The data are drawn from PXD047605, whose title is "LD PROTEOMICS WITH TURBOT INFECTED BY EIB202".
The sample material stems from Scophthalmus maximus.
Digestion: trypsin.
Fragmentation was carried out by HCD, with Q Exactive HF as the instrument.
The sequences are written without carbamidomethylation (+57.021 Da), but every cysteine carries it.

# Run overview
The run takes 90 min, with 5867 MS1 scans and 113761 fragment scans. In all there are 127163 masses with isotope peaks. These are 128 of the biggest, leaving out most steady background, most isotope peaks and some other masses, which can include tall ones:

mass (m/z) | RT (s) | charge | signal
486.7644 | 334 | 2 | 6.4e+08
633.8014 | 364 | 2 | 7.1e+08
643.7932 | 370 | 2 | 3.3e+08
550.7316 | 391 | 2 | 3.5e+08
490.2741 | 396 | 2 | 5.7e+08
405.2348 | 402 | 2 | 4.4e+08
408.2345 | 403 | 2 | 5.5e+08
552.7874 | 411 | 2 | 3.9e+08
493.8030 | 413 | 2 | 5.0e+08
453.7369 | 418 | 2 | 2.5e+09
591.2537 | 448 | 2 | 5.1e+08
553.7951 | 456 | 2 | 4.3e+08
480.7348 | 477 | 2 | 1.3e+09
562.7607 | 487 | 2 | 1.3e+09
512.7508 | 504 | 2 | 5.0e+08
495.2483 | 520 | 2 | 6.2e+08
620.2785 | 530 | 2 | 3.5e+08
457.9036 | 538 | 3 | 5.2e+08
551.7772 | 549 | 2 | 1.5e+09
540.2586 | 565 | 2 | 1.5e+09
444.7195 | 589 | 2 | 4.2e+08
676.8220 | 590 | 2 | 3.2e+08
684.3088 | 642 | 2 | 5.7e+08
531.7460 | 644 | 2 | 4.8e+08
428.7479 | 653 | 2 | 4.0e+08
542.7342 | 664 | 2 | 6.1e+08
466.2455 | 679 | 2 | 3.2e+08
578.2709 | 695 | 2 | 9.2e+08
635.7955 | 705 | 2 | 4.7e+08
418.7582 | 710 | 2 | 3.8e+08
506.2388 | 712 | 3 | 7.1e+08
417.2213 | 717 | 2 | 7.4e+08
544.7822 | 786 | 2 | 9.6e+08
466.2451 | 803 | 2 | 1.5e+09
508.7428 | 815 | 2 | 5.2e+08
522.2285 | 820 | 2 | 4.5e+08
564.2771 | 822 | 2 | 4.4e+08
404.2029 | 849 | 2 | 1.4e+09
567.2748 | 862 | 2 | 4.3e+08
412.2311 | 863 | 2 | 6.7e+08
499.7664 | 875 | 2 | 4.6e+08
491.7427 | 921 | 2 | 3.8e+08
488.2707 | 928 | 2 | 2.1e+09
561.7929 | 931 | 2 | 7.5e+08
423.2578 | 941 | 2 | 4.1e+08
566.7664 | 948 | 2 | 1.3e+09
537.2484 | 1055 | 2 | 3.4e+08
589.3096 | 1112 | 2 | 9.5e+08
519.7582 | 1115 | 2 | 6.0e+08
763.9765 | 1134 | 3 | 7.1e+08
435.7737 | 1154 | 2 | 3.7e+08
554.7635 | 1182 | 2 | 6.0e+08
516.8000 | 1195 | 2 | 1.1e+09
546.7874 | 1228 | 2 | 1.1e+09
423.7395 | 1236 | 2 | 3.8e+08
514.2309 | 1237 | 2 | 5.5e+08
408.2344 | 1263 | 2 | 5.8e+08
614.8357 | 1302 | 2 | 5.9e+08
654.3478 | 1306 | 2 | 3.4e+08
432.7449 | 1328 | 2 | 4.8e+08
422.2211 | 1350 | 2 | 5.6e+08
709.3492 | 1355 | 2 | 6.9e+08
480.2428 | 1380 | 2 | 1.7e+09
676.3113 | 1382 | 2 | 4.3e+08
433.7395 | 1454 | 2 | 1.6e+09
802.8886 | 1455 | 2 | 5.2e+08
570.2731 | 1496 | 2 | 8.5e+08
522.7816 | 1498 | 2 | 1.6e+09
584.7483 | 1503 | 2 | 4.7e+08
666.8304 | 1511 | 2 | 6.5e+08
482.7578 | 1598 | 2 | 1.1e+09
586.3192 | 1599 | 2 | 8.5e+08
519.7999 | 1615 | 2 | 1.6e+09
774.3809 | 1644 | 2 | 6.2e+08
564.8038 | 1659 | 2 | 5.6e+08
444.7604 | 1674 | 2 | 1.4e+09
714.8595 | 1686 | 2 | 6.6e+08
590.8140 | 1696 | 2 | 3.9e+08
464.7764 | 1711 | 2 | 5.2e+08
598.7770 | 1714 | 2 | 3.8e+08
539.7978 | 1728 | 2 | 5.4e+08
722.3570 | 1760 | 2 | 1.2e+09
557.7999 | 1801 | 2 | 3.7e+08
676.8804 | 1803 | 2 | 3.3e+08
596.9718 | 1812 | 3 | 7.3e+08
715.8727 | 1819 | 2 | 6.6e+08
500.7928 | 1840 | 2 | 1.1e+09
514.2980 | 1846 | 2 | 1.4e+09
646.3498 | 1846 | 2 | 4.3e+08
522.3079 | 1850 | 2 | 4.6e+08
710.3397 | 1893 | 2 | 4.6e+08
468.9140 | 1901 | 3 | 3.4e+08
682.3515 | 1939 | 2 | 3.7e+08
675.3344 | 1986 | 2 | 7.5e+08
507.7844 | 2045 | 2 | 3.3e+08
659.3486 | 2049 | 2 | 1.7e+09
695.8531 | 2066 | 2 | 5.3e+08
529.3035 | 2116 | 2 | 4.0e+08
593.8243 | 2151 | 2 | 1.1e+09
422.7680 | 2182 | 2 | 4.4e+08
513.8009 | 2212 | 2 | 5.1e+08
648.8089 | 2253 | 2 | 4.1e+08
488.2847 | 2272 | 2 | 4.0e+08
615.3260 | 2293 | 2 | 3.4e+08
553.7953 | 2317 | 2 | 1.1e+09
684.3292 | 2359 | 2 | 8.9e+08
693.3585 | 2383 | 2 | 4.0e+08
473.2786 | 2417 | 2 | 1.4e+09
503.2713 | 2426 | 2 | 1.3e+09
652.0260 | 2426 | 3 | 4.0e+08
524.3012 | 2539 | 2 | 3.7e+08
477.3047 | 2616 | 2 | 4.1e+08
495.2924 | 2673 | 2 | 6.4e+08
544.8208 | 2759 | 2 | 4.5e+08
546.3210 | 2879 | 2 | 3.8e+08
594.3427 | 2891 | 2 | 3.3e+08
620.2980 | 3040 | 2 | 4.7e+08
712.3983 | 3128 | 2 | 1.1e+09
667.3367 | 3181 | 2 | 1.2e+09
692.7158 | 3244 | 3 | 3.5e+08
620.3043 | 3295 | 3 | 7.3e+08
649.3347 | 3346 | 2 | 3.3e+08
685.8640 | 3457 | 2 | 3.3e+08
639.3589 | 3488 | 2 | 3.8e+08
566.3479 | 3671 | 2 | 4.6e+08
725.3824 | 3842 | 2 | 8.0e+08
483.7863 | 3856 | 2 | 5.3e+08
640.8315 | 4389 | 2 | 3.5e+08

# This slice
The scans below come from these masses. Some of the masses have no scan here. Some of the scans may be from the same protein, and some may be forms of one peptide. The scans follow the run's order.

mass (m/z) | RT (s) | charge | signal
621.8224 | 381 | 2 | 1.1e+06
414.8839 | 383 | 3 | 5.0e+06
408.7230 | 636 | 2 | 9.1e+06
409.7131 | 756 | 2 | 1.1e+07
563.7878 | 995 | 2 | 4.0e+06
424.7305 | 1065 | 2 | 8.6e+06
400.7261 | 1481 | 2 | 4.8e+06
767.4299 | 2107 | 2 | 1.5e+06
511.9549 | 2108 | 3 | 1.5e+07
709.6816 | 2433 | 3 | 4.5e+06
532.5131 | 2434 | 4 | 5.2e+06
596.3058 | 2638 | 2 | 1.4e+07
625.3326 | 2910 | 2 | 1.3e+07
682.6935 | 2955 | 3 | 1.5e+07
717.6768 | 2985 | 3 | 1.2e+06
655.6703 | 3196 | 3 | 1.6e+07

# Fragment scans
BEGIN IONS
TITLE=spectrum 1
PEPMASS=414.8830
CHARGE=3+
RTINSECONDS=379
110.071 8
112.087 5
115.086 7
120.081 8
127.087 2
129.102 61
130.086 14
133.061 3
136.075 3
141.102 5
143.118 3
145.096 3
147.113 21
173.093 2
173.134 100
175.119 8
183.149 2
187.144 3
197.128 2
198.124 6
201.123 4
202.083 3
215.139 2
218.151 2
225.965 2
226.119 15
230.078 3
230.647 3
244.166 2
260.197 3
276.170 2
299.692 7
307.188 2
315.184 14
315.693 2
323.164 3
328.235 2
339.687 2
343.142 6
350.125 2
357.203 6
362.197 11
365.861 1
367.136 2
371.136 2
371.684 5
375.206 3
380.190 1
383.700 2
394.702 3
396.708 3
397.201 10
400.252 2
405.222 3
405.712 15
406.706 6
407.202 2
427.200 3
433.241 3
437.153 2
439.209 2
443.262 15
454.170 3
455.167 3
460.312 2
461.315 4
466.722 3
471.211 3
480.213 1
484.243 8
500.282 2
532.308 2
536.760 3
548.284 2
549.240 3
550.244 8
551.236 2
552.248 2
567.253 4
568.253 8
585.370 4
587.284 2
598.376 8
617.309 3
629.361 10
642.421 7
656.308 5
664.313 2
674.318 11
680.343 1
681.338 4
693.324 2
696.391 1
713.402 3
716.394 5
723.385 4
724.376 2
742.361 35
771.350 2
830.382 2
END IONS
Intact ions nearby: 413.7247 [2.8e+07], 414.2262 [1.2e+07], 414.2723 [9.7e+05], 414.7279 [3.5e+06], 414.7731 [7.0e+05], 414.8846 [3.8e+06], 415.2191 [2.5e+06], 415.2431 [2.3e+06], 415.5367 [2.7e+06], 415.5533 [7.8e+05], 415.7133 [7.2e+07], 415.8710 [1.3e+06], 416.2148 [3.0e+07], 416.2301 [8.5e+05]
Peak identities: y1 175.119, y3^2 226.119, y5^2 323.164, y6 742.361, y6^2 371.684, y8^2 484.243, y9^2 548.284, y9^3 365.861, b2 276.170, b7^2 396.708, y7-NH3^2 427.200, immonium H 110.071, immonium R-NH3 112.087, immonium F 120.081
Candidates, best first:
- FKPQPGHFER 90%

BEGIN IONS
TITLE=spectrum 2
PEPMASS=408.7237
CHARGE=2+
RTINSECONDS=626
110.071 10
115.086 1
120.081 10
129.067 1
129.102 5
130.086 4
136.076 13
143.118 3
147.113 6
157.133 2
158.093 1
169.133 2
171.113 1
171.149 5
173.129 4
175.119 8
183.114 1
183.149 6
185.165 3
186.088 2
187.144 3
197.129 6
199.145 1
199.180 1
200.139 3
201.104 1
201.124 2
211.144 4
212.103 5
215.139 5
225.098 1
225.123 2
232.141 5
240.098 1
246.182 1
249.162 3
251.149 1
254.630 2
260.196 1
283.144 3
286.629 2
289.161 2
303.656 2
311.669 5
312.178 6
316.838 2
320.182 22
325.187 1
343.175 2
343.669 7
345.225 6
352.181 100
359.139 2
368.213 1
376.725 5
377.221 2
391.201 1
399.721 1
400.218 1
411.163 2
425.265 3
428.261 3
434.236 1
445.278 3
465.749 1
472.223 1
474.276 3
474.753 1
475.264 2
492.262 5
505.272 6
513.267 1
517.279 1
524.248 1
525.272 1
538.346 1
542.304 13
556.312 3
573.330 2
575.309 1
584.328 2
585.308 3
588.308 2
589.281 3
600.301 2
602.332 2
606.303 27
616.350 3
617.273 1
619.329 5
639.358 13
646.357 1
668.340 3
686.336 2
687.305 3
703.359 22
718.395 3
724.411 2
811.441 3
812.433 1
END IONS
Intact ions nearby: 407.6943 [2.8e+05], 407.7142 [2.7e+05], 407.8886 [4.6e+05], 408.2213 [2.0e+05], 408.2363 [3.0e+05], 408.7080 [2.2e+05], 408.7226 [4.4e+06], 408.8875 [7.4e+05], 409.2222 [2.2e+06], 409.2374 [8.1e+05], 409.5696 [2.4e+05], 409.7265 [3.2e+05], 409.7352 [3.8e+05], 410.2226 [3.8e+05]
Peak identities: y1 175.119, y2 232.141, y3 345.225, y4 492.262, y5 606.303, y5^2 303.656, y6 703.359, y6^2 352.181, b2 211.144, b3 325.187, b4 472.223, b5 585.308, y1-NH3 158.093, y4-CH4SO 428.261, y5-CH4SO 542.304, y5-NH3 589.281, y6-CH4SO 639.358, y6-NH3 686.336, y6-CH4SO^2 320.182, y6-NH3^2 343.669, a2 183.149, precursor-CH4SO^2 376.725, precursor-H2O^2 399.721, int(LG-CO) 143.118, int(LG) 171.113, int(PN) 212.103, int(PNM[+15.9949]) 359.139
Candidates, best first:
- LPNM[+15.9949]LGR 99%

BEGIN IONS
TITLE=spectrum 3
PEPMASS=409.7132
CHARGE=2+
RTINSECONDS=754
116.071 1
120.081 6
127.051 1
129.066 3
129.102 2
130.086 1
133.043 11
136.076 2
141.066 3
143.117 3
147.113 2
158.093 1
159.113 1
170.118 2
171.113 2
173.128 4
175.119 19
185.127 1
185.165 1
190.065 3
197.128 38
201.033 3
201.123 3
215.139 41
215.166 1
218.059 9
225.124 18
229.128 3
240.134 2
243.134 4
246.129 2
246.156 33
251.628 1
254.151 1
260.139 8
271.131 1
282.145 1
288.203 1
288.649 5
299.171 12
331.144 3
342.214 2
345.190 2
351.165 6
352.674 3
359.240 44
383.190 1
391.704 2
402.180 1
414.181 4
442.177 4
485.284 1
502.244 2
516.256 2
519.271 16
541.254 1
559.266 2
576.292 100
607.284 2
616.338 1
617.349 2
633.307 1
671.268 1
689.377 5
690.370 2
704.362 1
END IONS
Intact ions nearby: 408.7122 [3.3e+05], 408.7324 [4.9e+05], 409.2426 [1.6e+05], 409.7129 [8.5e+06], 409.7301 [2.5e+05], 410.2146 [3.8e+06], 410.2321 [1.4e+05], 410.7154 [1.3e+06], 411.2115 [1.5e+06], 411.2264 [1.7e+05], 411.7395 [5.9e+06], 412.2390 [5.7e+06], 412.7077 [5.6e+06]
Peak identities: y1 175.119, y2 246.156, y3 359.240, y4 519.271, y4^2 260.139, y5 576.292, y5^2 288.649, y6 689.377, y6^2 345.190, b2 243.134, y1-NH3 158.093, y2-NH3 229.128, y3-NH3 342.214, y4-NH3 502.244, y4-NH3^2 251.628, y5-NH3 559.266, b2-H2O 225.124, b3-H2O 282.145, b4-H2O 442.177, a2 215.139, int(LG-CO) 143.117, int(LG) 171.113, int(LA) 185.127, int(GC-CO) 190.065, int(GC) 218.059, int(LGC) 331.144, int(GCLA) 402.180, immonium C(cam) 133.043
Candidates, best first:
- ELGCLAR 99%

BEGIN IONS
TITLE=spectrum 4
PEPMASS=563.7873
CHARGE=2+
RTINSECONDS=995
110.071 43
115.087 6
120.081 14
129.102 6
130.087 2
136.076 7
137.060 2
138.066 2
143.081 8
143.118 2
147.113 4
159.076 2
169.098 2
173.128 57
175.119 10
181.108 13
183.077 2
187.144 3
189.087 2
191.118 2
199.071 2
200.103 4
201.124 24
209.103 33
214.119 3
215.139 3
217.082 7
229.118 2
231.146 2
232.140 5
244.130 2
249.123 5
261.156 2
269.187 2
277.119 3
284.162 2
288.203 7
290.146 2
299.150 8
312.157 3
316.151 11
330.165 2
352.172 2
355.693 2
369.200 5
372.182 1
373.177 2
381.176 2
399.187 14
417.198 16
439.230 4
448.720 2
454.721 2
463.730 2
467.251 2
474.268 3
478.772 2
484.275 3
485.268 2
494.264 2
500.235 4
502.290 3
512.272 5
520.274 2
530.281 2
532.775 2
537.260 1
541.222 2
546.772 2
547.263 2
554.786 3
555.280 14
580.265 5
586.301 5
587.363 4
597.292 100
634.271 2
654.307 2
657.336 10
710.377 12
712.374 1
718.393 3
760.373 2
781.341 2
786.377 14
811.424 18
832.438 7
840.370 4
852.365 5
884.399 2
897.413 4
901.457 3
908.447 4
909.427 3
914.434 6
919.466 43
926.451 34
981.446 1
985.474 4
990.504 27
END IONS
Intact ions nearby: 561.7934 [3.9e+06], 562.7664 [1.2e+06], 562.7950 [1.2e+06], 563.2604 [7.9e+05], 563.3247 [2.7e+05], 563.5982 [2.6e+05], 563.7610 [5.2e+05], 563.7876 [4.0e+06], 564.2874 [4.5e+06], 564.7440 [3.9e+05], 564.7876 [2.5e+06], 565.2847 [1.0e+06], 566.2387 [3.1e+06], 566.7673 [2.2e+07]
Peak identities: y1 175.119, y2 232.140, y3 369.200, y4 500.235, y5 597.292, y5^2 299.150, y6 710.377, y6^2 355.693, y7 811.424, y8 926.451, y8^2 463.730, y9^2 520.274, b2 201.124, b3 316.151, b4 417.198, b5 530.281, y3-NH3 352.172, y5-NH3 580.265, y8-H2O 908.447, y8-NH3 909.427, y8-H2O^2 454.721, b4-H2O 399.187, b5-H2O 512.272, a2 173.128, a5 502.290, precursor-H2O^2 554.786, int(TL-CO) 187.144, int(DT-CO) 189.087, int(DT-H2O) 199.071, int(TL) 215.139, int(DT) 217.082, int(LD) 229.118, int(LDT-H2O) 312.157, int(LDT) 330.165, immonium H 110.071
Candidates, best first:
- SLDTLPMHGR 99%
Probably co-isolated: AAAQEAFYTR (2+, m/z 564.28): b2 143.081, b3 214.119, y3 439.230, y4 586.301, y5 657.336, y6 786.377, y7 914.434, y8 985.474

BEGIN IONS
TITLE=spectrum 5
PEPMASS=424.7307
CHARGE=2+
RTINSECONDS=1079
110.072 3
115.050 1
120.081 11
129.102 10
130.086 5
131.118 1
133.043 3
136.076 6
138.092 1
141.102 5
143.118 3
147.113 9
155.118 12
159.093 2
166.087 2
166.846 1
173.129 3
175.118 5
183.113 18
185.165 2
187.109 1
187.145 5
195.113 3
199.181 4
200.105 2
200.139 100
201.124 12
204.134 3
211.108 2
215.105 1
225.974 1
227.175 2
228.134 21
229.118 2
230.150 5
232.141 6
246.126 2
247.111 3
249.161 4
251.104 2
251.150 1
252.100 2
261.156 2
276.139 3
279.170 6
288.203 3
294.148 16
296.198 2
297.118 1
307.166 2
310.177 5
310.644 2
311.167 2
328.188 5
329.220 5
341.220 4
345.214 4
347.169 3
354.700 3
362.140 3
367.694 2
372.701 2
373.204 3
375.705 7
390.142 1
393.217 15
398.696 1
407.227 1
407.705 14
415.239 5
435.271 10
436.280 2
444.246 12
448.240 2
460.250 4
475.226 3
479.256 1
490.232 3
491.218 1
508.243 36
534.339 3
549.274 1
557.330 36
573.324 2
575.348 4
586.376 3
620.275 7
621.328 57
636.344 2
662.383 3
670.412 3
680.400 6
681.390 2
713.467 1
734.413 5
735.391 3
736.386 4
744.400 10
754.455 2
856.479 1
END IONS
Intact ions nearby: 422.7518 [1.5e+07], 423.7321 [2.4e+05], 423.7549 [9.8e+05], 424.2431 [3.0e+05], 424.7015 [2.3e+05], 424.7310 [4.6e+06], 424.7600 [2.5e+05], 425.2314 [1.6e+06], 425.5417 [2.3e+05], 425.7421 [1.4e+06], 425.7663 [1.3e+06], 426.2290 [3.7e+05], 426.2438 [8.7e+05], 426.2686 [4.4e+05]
Peak identities: y1 147.113, y2 294.148, y3 393.217, y4 508.243, y5 621.328, y5^2 311.167, y6 734.413, b2 228.134, b3 341.220, y1-H2O 129.102, y1-NH3 130.086, y2-CH4SO 230.150, y2-H2O 276.139, y3-CH4SO 329.220, y4-CH4SO 444.246, y4-H2O 490.232, y4-NH3 491.218, y5-CH4SO 557.330, y5-CH4SO^2 279.170, y6-CH4SO 670.412, b2-NH3 211.108, a2 200.139, int(LI-CO) 199.181, int(ID-CO) 201.124, int(LI) 227.175, int(ID) 229.118, int(VM[+15.9949]) 247.111, int(IDV) 328.188, int(DVM[+15.9949]) 362.140
Candidates, best first:
- NLIDVM[+15.9949]K 99%

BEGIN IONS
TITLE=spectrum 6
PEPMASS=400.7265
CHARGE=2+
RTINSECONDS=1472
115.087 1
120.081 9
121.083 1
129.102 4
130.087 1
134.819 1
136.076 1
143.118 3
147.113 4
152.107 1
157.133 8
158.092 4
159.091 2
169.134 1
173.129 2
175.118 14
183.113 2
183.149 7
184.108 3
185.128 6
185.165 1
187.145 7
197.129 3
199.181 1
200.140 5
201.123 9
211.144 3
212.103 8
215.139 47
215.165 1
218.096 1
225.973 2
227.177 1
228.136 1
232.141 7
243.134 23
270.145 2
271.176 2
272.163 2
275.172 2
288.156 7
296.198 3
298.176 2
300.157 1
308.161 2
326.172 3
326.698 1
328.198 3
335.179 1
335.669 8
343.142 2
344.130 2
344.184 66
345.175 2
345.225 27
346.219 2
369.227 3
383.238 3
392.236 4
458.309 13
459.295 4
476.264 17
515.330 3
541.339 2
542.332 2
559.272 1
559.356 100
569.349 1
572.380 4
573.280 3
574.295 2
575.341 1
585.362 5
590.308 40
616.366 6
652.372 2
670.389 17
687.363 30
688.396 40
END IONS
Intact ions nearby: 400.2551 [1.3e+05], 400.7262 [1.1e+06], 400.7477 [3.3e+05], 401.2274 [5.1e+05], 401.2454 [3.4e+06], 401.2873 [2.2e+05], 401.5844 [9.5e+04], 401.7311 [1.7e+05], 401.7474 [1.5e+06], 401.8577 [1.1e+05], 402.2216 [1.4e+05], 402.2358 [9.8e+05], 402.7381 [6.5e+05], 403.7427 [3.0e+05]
Against scan 2, this peptide measures about 15.99 Da lighter. Recurring here: scan 2's b2, y1, y2 and y3. Moved by the same mass, divided by the ion's charge: scan 2's y4 to 476.264, y5 to 590.308, y6 to 687.363, y6^2 to 344.184.
Peak identities: y1 175.118, y2 232.141, y3 345.225, y4 476.264, y5 590.308, y6 687.363, y6^2 344.184, b2 211.144, y1-NH3 158.092, y3-NH3 328.198, y5-NH3 573.280, y6-NH3^2 335.669, b3-NH3 308.161, a2 183.149, int(PNM) 343.142
Candidates, best first:
- LPNMLGR 99%

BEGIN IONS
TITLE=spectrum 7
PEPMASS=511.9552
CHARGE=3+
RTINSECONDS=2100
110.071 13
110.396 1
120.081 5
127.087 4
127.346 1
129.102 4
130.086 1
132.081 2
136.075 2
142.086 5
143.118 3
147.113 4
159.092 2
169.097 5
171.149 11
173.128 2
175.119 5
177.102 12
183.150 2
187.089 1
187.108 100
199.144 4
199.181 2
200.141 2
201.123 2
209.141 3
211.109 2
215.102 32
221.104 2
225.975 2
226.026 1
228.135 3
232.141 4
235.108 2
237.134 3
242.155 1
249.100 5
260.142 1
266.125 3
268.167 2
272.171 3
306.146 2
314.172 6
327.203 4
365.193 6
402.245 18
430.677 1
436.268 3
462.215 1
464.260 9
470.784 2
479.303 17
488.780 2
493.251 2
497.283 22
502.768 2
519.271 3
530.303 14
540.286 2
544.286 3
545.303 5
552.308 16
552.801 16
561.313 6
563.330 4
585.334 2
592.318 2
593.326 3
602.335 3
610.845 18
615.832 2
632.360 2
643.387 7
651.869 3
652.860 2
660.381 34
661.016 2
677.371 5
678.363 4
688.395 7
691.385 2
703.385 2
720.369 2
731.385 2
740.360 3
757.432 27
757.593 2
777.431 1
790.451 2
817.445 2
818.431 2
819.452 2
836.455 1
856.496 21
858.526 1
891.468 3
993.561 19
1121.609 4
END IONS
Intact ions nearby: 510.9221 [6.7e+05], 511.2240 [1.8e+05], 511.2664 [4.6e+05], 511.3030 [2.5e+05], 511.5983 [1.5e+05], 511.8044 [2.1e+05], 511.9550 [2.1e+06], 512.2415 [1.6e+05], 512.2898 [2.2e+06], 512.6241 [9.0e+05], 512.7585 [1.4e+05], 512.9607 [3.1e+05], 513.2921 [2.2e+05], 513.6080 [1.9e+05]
Peak identities: y1 175.119, y2 232.141, y4 402.245, y5 530.303, y6 643.387, y7 757.432, y8 856.496, y9 993.561, y9^2 497.283, y10 1121.609, y10^2 561.313, y11^2 610.845, y12^2 660.381, b2 215.102, b3 314.172, b6 678.363, b7 777.431, b8 891.468, b12^2 651.869, y10-NH3^2 552.801, y11-NH3^2 602.335, a2 187.108, int(VV-CO) 171.149, int(VV) 199.144, int(VQ-CO) 200.141, int(HV-CO) 209.141, int(VQ) 228.135, int(HV) 237.134, int(QH) 266.125, int(VVQ) 327.203, int(VQH) 365.193, int(VVQH) 464.260, immonium H 110.071
Candidates, best first:
- DVVVQHVNIQGLGR 99%

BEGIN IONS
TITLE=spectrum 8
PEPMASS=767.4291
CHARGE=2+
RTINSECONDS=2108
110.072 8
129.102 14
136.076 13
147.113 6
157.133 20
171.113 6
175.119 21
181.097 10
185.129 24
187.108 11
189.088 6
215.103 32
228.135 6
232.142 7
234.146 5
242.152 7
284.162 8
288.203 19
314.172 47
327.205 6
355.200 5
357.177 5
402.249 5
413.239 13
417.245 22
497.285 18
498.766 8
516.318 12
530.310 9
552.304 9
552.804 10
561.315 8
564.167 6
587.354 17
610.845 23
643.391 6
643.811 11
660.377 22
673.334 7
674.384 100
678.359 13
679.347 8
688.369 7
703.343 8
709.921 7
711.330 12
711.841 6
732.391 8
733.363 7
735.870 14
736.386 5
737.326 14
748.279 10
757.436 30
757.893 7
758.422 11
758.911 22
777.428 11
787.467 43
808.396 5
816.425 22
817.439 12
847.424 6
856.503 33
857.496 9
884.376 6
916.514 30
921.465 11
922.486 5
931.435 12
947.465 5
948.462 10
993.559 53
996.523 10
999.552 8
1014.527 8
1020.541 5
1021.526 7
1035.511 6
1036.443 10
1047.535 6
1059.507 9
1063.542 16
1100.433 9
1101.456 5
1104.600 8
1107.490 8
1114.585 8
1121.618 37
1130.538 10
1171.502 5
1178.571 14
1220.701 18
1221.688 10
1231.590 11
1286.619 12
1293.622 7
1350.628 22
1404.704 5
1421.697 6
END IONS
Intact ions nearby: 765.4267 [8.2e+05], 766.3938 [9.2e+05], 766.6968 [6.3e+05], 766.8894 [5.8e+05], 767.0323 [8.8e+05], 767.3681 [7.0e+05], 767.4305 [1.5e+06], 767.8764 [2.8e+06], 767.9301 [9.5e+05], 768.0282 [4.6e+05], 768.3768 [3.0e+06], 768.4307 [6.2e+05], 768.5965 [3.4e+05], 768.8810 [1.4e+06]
The same neutral mass as scan 7, in a different charge state and at about the same time. The peaks in common include scan 7's y7, y8, y9, y9^2, y10, y10^2, y11^2 and y12^2.
Peak identities: y1 175.119, y2 232.142, y4 402.249, y5 530.310, y6 643.391, y7 757.436, y8 856.503, y9 993.559, y9^2 497.285, y10 1121.618, y10^2 561.315, y11 1220.701, y11^2 610.845, y12^2 660.377, y13^2 709.921, b2 215.103, b3 314.172, b4 413.239, b6 678.359, b7 777.428, y10-NH3 1104.600, y10-NH3^2 552.804, b10-H2O 1114.585, a2 187.108, precursor-H2O^2 758.422, precursor-NH3^2 758.911, int(GLG) 228.135, int(VVQ) 327.205, immonium H 110.072
Candidates, best first:
- DVVVQHVNIQGLGR 99%
Probably co-isolated: LAGDDM[+15.9949]EISAVELR (2+, m/z 767.88): b2 185.129, b3 242.152, y2 288.203, b4 357.177, y3 417.245, y4 516.318, y5 587.354, y6 674.384, b7 748.279, y7 787.467, y8 916.514, y9 1063.542, y10 1178.571, y12 1350.628

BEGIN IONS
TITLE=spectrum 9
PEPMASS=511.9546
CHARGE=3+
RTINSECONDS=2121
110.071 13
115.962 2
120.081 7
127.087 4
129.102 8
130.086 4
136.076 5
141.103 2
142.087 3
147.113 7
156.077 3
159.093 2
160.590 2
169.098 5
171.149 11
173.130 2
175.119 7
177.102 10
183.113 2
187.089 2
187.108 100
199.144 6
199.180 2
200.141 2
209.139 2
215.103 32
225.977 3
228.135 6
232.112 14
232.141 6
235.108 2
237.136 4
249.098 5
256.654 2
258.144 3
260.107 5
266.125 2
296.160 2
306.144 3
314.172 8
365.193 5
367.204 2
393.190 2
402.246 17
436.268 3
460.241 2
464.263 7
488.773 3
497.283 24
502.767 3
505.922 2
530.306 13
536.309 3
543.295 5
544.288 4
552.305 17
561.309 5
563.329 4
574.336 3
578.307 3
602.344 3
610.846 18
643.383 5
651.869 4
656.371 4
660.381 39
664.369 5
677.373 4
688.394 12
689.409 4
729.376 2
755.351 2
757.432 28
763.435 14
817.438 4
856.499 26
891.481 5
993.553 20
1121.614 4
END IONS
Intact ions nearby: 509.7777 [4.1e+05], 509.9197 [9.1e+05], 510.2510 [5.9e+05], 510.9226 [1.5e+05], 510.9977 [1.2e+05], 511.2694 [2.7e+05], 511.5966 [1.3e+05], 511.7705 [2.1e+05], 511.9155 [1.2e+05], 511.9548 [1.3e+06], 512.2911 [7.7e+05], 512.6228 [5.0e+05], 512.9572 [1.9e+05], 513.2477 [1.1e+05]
The same neutral mass as scan 8, in a different charge state and at about the same time. Recurring here: scan 8's y7, y8, y9, y9^2, y10, y10^2, y11^2 and y12^2.
Peak identities: y1 175.119, y2 232.141, y4 402.246, y5 530.306, y6 643.383, y7 757.432, y8 856.499, y9 993.553, y9^2 497.283, y10 1121.614, y10^2 561.309, y11^2 610.846, y12^2 660.381, b2 215.103, b3 314.172, b8 891.481, b12^2 651.869, y9-NH3^2 488.773, b3-H2O 296.160, a2 187.108, int(VV-CO) 171.149, int(VV) 199.144, int(VQ-CO) 200.141, int(HV-CO) 209.139, int(VQ) 228.135, int(HV) 237.136, int(QH) 266.125, int(VQH) 365.193, int(VVQH) 464.263, immonium H 110.071
Candidates, best first:
- DVVVQHVNIQGLGR 99%

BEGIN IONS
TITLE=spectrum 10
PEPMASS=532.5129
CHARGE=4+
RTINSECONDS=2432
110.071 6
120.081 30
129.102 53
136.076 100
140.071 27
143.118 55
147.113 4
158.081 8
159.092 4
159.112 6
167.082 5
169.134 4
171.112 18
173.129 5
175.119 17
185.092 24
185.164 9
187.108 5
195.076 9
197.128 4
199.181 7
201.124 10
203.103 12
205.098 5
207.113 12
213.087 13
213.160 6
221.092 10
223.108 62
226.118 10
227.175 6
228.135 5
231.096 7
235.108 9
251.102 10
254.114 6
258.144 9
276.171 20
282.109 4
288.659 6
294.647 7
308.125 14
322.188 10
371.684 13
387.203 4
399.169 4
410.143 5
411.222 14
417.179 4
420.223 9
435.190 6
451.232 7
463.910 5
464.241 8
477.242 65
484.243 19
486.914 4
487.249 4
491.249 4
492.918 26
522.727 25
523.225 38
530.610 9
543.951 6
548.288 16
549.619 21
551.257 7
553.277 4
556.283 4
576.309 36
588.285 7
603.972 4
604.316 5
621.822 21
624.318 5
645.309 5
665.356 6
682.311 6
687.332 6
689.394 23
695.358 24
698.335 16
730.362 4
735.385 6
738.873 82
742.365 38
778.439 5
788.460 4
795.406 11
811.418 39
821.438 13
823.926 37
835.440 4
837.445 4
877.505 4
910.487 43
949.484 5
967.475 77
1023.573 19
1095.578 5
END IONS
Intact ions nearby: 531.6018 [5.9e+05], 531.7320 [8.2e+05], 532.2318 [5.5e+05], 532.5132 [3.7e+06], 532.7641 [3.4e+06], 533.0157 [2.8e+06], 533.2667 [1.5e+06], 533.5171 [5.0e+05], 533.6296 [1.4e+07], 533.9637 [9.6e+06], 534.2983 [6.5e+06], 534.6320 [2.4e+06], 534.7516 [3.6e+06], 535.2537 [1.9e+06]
Against scan 1, the neutral mass is about 884.40 Da heavier. Shared peaks include that scan's y1, y3^2, y6, y6^2, y8^2 and y9^2.
Peak identities: y1 175.119, y3 451.232, y3^2 226.118, y4 588.285, y4^2 294.647, y5 645.309, y6 742.365, y6^2 371.684, y8 967.475, y8^2 484.243, y9 1095.578, y9^2 548.288, y10^2 621.822, y11^2 695.358, y11^3 463.910, y12^2 738.873, y12^3 492.918, y13^2 795.406, y13^3 530.610, y14^2 823.926, y14^3 549.619, y15^3 603.972, b2 231.096, y12-NH3^2 730.362, b2-H2O 213.087, a2 203.103, int(GL-CO) 143.118, int(GL) 171.112, int(LS-CO) 173.129, int(LS) 201.124, int(SF-CO) 207.113, int(YG) 221.092, int(SY-CO) 223.108, int(SF) 235.108, int(SY) 251.102, int(GLS) 258.144, int(FK) 276.171, int(SYG) 308.125, immonium H 110.071, immonium F 120.081, immonium Y 136.076, y11^3 M+1 464.241
Candidates, best first:
- ETSYGLSFFKPQPGHFER 99%

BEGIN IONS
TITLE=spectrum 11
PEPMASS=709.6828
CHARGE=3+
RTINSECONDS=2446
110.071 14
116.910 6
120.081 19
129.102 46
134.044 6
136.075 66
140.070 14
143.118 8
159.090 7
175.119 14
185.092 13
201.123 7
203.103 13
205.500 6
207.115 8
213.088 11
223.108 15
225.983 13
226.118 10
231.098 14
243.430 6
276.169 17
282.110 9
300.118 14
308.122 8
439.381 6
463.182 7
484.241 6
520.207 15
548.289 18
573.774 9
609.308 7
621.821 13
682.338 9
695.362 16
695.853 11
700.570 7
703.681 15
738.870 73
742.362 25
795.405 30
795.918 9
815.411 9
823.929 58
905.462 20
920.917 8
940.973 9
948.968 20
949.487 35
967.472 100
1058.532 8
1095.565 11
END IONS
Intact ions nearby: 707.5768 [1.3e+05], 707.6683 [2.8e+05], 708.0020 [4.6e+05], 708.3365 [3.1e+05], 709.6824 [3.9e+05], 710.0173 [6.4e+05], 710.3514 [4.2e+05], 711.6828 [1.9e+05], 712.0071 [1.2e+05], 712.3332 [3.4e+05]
Same neutral mass as scan 10, in a different charge state and at about the same time. Recurring here: that scan's y8^2, y9, y9^2, y10^2, y11^2, y12^2, y13^2 and y14^2.
Peak identities: y1 175.119, y3^2 226.118, y6 742.362, y8 967.472, y8^2 484.241, y9 1095.565, y9^2 548.289, y10^2 621.821, y11^2 695.362, y12^2 738.870, y13^2 795.405, y14^2 823.929, y15^2 905.462, y16^2 948.968, b2 231.098, y14-NH3^2 815.411, b2-H2O 213.088, b3-H2O 300.118, b4-H2O 463.182, b5-H2O 520.207, a2 203.103, precursor-H2O^3 703.681, int(LS) 201.123, int(FK) 276.169, int(SYG) 308.122, immonium H 110.071, immonium F 120.081, immonium Y 136.075
Candidates, best first:
- ETSYGLSFFKPQPGHFER 99%

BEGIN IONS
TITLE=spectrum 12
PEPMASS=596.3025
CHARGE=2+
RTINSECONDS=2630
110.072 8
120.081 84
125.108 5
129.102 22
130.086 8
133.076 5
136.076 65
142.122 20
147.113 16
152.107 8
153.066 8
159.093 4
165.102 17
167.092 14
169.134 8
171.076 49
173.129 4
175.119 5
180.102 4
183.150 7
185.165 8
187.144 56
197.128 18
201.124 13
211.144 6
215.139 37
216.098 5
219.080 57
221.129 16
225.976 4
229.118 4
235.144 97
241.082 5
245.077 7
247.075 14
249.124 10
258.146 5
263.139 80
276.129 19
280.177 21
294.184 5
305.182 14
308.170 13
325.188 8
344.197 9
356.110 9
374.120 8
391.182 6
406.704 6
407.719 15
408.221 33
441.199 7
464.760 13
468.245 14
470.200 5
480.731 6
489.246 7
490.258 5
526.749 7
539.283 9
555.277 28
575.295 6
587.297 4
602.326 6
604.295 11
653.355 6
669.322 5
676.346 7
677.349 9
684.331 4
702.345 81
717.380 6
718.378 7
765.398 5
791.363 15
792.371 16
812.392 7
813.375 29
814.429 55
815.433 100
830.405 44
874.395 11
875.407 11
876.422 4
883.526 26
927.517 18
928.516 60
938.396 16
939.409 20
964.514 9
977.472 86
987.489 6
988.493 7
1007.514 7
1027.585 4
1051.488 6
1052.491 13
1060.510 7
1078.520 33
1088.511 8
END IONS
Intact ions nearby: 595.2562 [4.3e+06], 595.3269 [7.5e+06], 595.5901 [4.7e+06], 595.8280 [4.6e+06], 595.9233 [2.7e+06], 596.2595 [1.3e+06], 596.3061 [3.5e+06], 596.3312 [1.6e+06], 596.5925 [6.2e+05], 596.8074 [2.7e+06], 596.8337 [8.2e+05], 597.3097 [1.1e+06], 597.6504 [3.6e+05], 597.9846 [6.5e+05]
Peak identities: y1 147.113, y3 305.182, y4 468.245, y5 555.277, y6 702.345, y7 830.405, y8 977.472, y9 1078.520, b2 215.139, y1-H2O 129.102, y1-NH3 130.086, y6-H2O 684.331, y7-H2O 812.392, y7-NH3 813.375, y7-H2O^2 406.704, y8-NH3^2 480.731, y9-H2O 1060.510, b2-H2O 197.128, b3-H2O 344.197, a2 187.144, precursor-H2O^2 587.297, immonium F 120.081, immonium Y 136.076
Candidates, best first:
- LTFQFSYGTK 90%
Probably co-isolated: YVLPLNVDEK (2+, m/z 595.33): b2 263.139, y3 391.182, y5 604.295, y6 717.380, y7 814.429, y8 927.517

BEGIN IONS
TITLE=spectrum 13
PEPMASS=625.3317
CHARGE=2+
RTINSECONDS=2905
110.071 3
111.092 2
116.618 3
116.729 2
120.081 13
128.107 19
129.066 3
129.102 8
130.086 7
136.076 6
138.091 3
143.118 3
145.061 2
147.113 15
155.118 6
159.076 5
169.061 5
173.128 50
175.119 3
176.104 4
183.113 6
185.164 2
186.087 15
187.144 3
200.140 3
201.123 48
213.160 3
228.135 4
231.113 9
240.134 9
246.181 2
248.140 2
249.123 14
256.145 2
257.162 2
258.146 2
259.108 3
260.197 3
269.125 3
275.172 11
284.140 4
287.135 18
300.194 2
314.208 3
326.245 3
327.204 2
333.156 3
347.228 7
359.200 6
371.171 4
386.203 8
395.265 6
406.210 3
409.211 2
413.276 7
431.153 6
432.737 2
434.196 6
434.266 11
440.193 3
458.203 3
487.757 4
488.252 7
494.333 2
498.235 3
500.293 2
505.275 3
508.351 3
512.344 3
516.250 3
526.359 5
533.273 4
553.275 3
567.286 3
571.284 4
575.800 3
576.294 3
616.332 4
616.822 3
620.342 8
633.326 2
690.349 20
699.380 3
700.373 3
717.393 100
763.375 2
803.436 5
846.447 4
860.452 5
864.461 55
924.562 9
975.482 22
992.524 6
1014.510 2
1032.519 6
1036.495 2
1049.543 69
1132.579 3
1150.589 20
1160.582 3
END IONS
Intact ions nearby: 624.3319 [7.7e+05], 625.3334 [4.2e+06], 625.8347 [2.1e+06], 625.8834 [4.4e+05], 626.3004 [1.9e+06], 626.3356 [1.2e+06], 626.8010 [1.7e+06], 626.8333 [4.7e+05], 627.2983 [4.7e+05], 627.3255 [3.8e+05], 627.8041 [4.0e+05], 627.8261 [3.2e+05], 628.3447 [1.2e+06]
Peak identities: y1 147.113, y2 260.197, y3 347.228, y4 434.266, y5 620.342, y6 717.393, y6^2 359.200, y7 864.461, y7^2 432.737, y8 992.524, y9 1049.543, y10 1150.589, y10^2 575.800, b2 201.123, b3 258.146, b4 386.203, b5 533.273, y1-H2O 129.102, y1-NH3 130.086, y6-H2O 699.380, y6-NH3 700.373, y7-H2O 846.447, y8-NH3 975.482, y8-H2O^2 487.757, y8-NH3^2 488.252, y9-NH3 1032.519, y10-H2O 1132.579, y10-NH3^2 567.286, b2-H2O 183.113, b3-H2O 240.134, b5-NH3 516.250, a2 173.128, a5 505.275, precursor-H2O^2 616.332, precursor-NH3^2 616.822, int(TG) 159.076, int(GQ) 186.087, int(PW-CO) 256.145, int(TGQ-H2O) 269.125, int(PW) 284.140, int(TGQ) 287.135, int(GQF) 333.156, int(PWS) 371.171, int(PWSS) 458.203, int(PWSSL) 571.284, immonium F 120.081
Candidates, best first:
- VTGQFPWSSLK 99%

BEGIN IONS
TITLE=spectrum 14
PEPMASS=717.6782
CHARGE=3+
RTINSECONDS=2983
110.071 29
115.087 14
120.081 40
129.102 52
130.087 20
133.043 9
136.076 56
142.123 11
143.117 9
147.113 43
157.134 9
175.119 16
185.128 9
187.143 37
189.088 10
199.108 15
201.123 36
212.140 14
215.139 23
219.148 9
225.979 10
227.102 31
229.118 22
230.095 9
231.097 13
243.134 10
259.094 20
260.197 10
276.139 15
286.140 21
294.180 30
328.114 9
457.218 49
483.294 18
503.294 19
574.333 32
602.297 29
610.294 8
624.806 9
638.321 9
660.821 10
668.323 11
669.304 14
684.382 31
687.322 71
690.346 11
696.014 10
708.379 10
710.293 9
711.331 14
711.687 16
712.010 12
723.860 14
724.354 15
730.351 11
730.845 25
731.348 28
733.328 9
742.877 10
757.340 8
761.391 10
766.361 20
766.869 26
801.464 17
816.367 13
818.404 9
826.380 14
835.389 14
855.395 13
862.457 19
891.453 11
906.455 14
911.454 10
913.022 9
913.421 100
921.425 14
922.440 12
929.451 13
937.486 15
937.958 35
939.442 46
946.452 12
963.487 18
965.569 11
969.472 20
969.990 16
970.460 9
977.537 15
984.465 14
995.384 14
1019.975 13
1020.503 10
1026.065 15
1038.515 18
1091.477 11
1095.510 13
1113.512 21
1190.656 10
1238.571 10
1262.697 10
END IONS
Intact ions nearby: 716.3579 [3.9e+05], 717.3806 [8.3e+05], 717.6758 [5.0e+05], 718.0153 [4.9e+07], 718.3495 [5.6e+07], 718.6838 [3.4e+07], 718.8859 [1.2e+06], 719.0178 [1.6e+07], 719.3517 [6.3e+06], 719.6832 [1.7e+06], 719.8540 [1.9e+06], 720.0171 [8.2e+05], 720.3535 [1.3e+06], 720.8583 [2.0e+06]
Peak identities: y1 147.113, y7 816.367, y8 913.421, y8^2 457.218, y9 984.465, y10 1113.512, b2 229.118, b3 286.140, b7 711.331, b9 939.442, b10 1038.515, y1-H2O 129.102, y1-NH3 130.087, b9-H2O 921.425, b10-H2O 1020.503, a2 201.123, int(PDD) 328.114
Candidates, best first:
- DLGVNPDDLVEAPEPEQEGK 99%

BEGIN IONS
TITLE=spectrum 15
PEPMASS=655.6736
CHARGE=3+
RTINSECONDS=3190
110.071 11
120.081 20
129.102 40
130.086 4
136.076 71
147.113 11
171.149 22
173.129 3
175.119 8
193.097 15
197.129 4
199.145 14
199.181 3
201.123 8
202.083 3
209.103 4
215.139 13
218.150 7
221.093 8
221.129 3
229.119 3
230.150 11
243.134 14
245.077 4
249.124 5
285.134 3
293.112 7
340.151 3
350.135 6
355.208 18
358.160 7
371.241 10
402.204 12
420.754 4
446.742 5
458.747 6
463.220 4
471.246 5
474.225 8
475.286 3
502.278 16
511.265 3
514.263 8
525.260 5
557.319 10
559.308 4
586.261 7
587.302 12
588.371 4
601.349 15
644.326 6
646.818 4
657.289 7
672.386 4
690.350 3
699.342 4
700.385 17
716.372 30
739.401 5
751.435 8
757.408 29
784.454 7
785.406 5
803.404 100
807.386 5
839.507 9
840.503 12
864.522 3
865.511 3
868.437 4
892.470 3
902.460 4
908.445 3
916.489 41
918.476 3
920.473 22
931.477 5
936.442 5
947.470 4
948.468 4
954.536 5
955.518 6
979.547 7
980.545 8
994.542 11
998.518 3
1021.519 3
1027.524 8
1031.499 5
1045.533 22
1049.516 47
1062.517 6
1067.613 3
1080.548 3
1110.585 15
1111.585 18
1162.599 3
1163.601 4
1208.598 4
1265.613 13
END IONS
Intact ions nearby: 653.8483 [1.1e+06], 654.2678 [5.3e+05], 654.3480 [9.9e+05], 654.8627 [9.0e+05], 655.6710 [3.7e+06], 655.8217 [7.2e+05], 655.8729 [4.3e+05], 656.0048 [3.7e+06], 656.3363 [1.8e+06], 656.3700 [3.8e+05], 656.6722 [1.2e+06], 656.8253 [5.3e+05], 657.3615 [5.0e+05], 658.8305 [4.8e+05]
Peak identities: y1 147.113, y2 218.150, y3 355.208, y4 502.278, y5 601.349, y6 716.372, y7 803.404, y7^2 402.204, y8 916.489, y8^2 458.747, y9 1045.533, y10 1208.598, y11 1265.613, y15^2 868.437, b2 230.150, b4 474.225, b5 587.302, b6 700.385, b7 757.408, b8 920.473, b9 1049.516, b9^2 525.260, b10 1162.599, y1-H2O 129.102, y1-NH3 130.086, y2-NH3 201.123, y6-NH3 699.342, y9-H2O 1027.524, y9-H2O^2 514.263, b7-H2O 739.401, b8-H2O 902.460, b9-H2O 1031.499, a5 559.308, a9 1021.519, int(GY-CO) 193.097, int(HA) 209.103, int(EI-CO) 215.139, int(GY) 221.093, int(DL) 229.119, int(EI) 243.134, int(ED) 245.077, int(FH) 285.134, int(YE) 293.112, int(EDL-H2O) 340.151, int(GYE) 350.135, int(EDL) 358.160, int(LGYE) 463.220, int(EDLL) 471.246, immonium H 110.071, immonium F 120.081, immonium Y 136.076, b10 M+1 1163.601
Candidates, best first:
- TKEDLLGYEISDVFHAK 99%
Probably co-isolated: VVMDLYLTQVK (2+, m/z 654.87): b2 199.145, y4 475.286, y5 588.371, y6 751.435, y7 864.522, y8 979.547, y9 1110.585

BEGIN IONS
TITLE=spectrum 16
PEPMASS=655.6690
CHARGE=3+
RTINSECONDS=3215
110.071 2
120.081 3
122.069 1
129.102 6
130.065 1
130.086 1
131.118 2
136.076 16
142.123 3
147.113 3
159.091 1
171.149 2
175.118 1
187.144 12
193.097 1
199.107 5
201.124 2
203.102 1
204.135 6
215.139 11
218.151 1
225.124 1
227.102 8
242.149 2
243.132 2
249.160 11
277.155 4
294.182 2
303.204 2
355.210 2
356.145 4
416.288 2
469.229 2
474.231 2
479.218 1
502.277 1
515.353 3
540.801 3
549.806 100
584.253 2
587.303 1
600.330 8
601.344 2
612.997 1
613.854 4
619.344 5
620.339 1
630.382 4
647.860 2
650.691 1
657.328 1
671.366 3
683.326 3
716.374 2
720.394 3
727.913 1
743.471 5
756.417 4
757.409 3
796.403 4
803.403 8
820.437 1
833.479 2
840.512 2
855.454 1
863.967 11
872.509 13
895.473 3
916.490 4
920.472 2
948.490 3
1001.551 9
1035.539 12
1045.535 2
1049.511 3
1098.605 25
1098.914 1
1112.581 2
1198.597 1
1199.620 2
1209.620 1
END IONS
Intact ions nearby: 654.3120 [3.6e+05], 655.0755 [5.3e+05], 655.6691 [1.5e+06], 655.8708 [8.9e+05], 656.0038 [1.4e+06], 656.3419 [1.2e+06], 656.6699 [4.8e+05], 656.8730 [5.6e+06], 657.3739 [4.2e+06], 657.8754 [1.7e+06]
Same precursor as scan 15 and at about the same time. The peaks in common include that scan's y2, y3, y4, y5, y6, y7, y8 and y9.
Peak identities: y1 147.113, y2 218.151, y3 355.210, y4 502.277, y5 601.344, y6 716.374, y7 803.403, y8 916.490, y9 1045.535, b5 587.303, b7 757.409, b8 920.472, b9 1049.511, y1-H2O 129.102, y1-NH3 130.086, y2-NH3 201.124, y4-NH3^2 243.132, immonium H 110.071, immonium F 120.081, immonium Y 136.076
Candidates, best first:
- TKEDLLGYEISDVFHAK 99%

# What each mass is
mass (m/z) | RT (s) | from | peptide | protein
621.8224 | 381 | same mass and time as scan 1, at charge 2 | FKPQPGHFER | samm50l
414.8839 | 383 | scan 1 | FKPQPGHFER | samm50l
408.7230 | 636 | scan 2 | LPNM[+15.9949]LGR | samm50l
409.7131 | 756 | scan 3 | ELGCLAR | samm50l
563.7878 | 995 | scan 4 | SLDTLPMHGR | samm50l
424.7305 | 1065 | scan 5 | NLIDVM[+15.9949]K | samm50l
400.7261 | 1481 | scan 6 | LPNMLGR | samm50l
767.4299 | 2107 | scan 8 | DVVVQHVNIQGLGR | samm50l
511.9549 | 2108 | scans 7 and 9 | DVVVQHVNIQGLGR | samm50l
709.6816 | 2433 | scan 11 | ETSYGLSFFKPQPGHFER | samm50l
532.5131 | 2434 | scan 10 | ETSYGLSFFKPQPGHFER | samm50l
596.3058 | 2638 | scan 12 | LTFQFSYGTK | samm50l
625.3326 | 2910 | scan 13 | VTGQFPWSSLK | samm50l
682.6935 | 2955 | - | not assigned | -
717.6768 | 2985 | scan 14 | DLGVNPDDLVEAPEPEQEGK | samm50l
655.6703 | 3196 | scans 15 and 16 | TKEDLLGYEISDVFHAK | samm50l

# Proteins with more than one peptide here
- Scans 1, 2, 3, 4, 5, 6, 7, 8, 9, 10, 11, 12, 13, 14, 15 and 16: 11 peptides of Putative sorting and assembly machinery component 50-like B-like isoform 2 (samm50l, A0A2U9B273). These scans cover residues 8-37, 45-82, 150-156, 160-187, 196-206 and 235-241 of its 470 residues.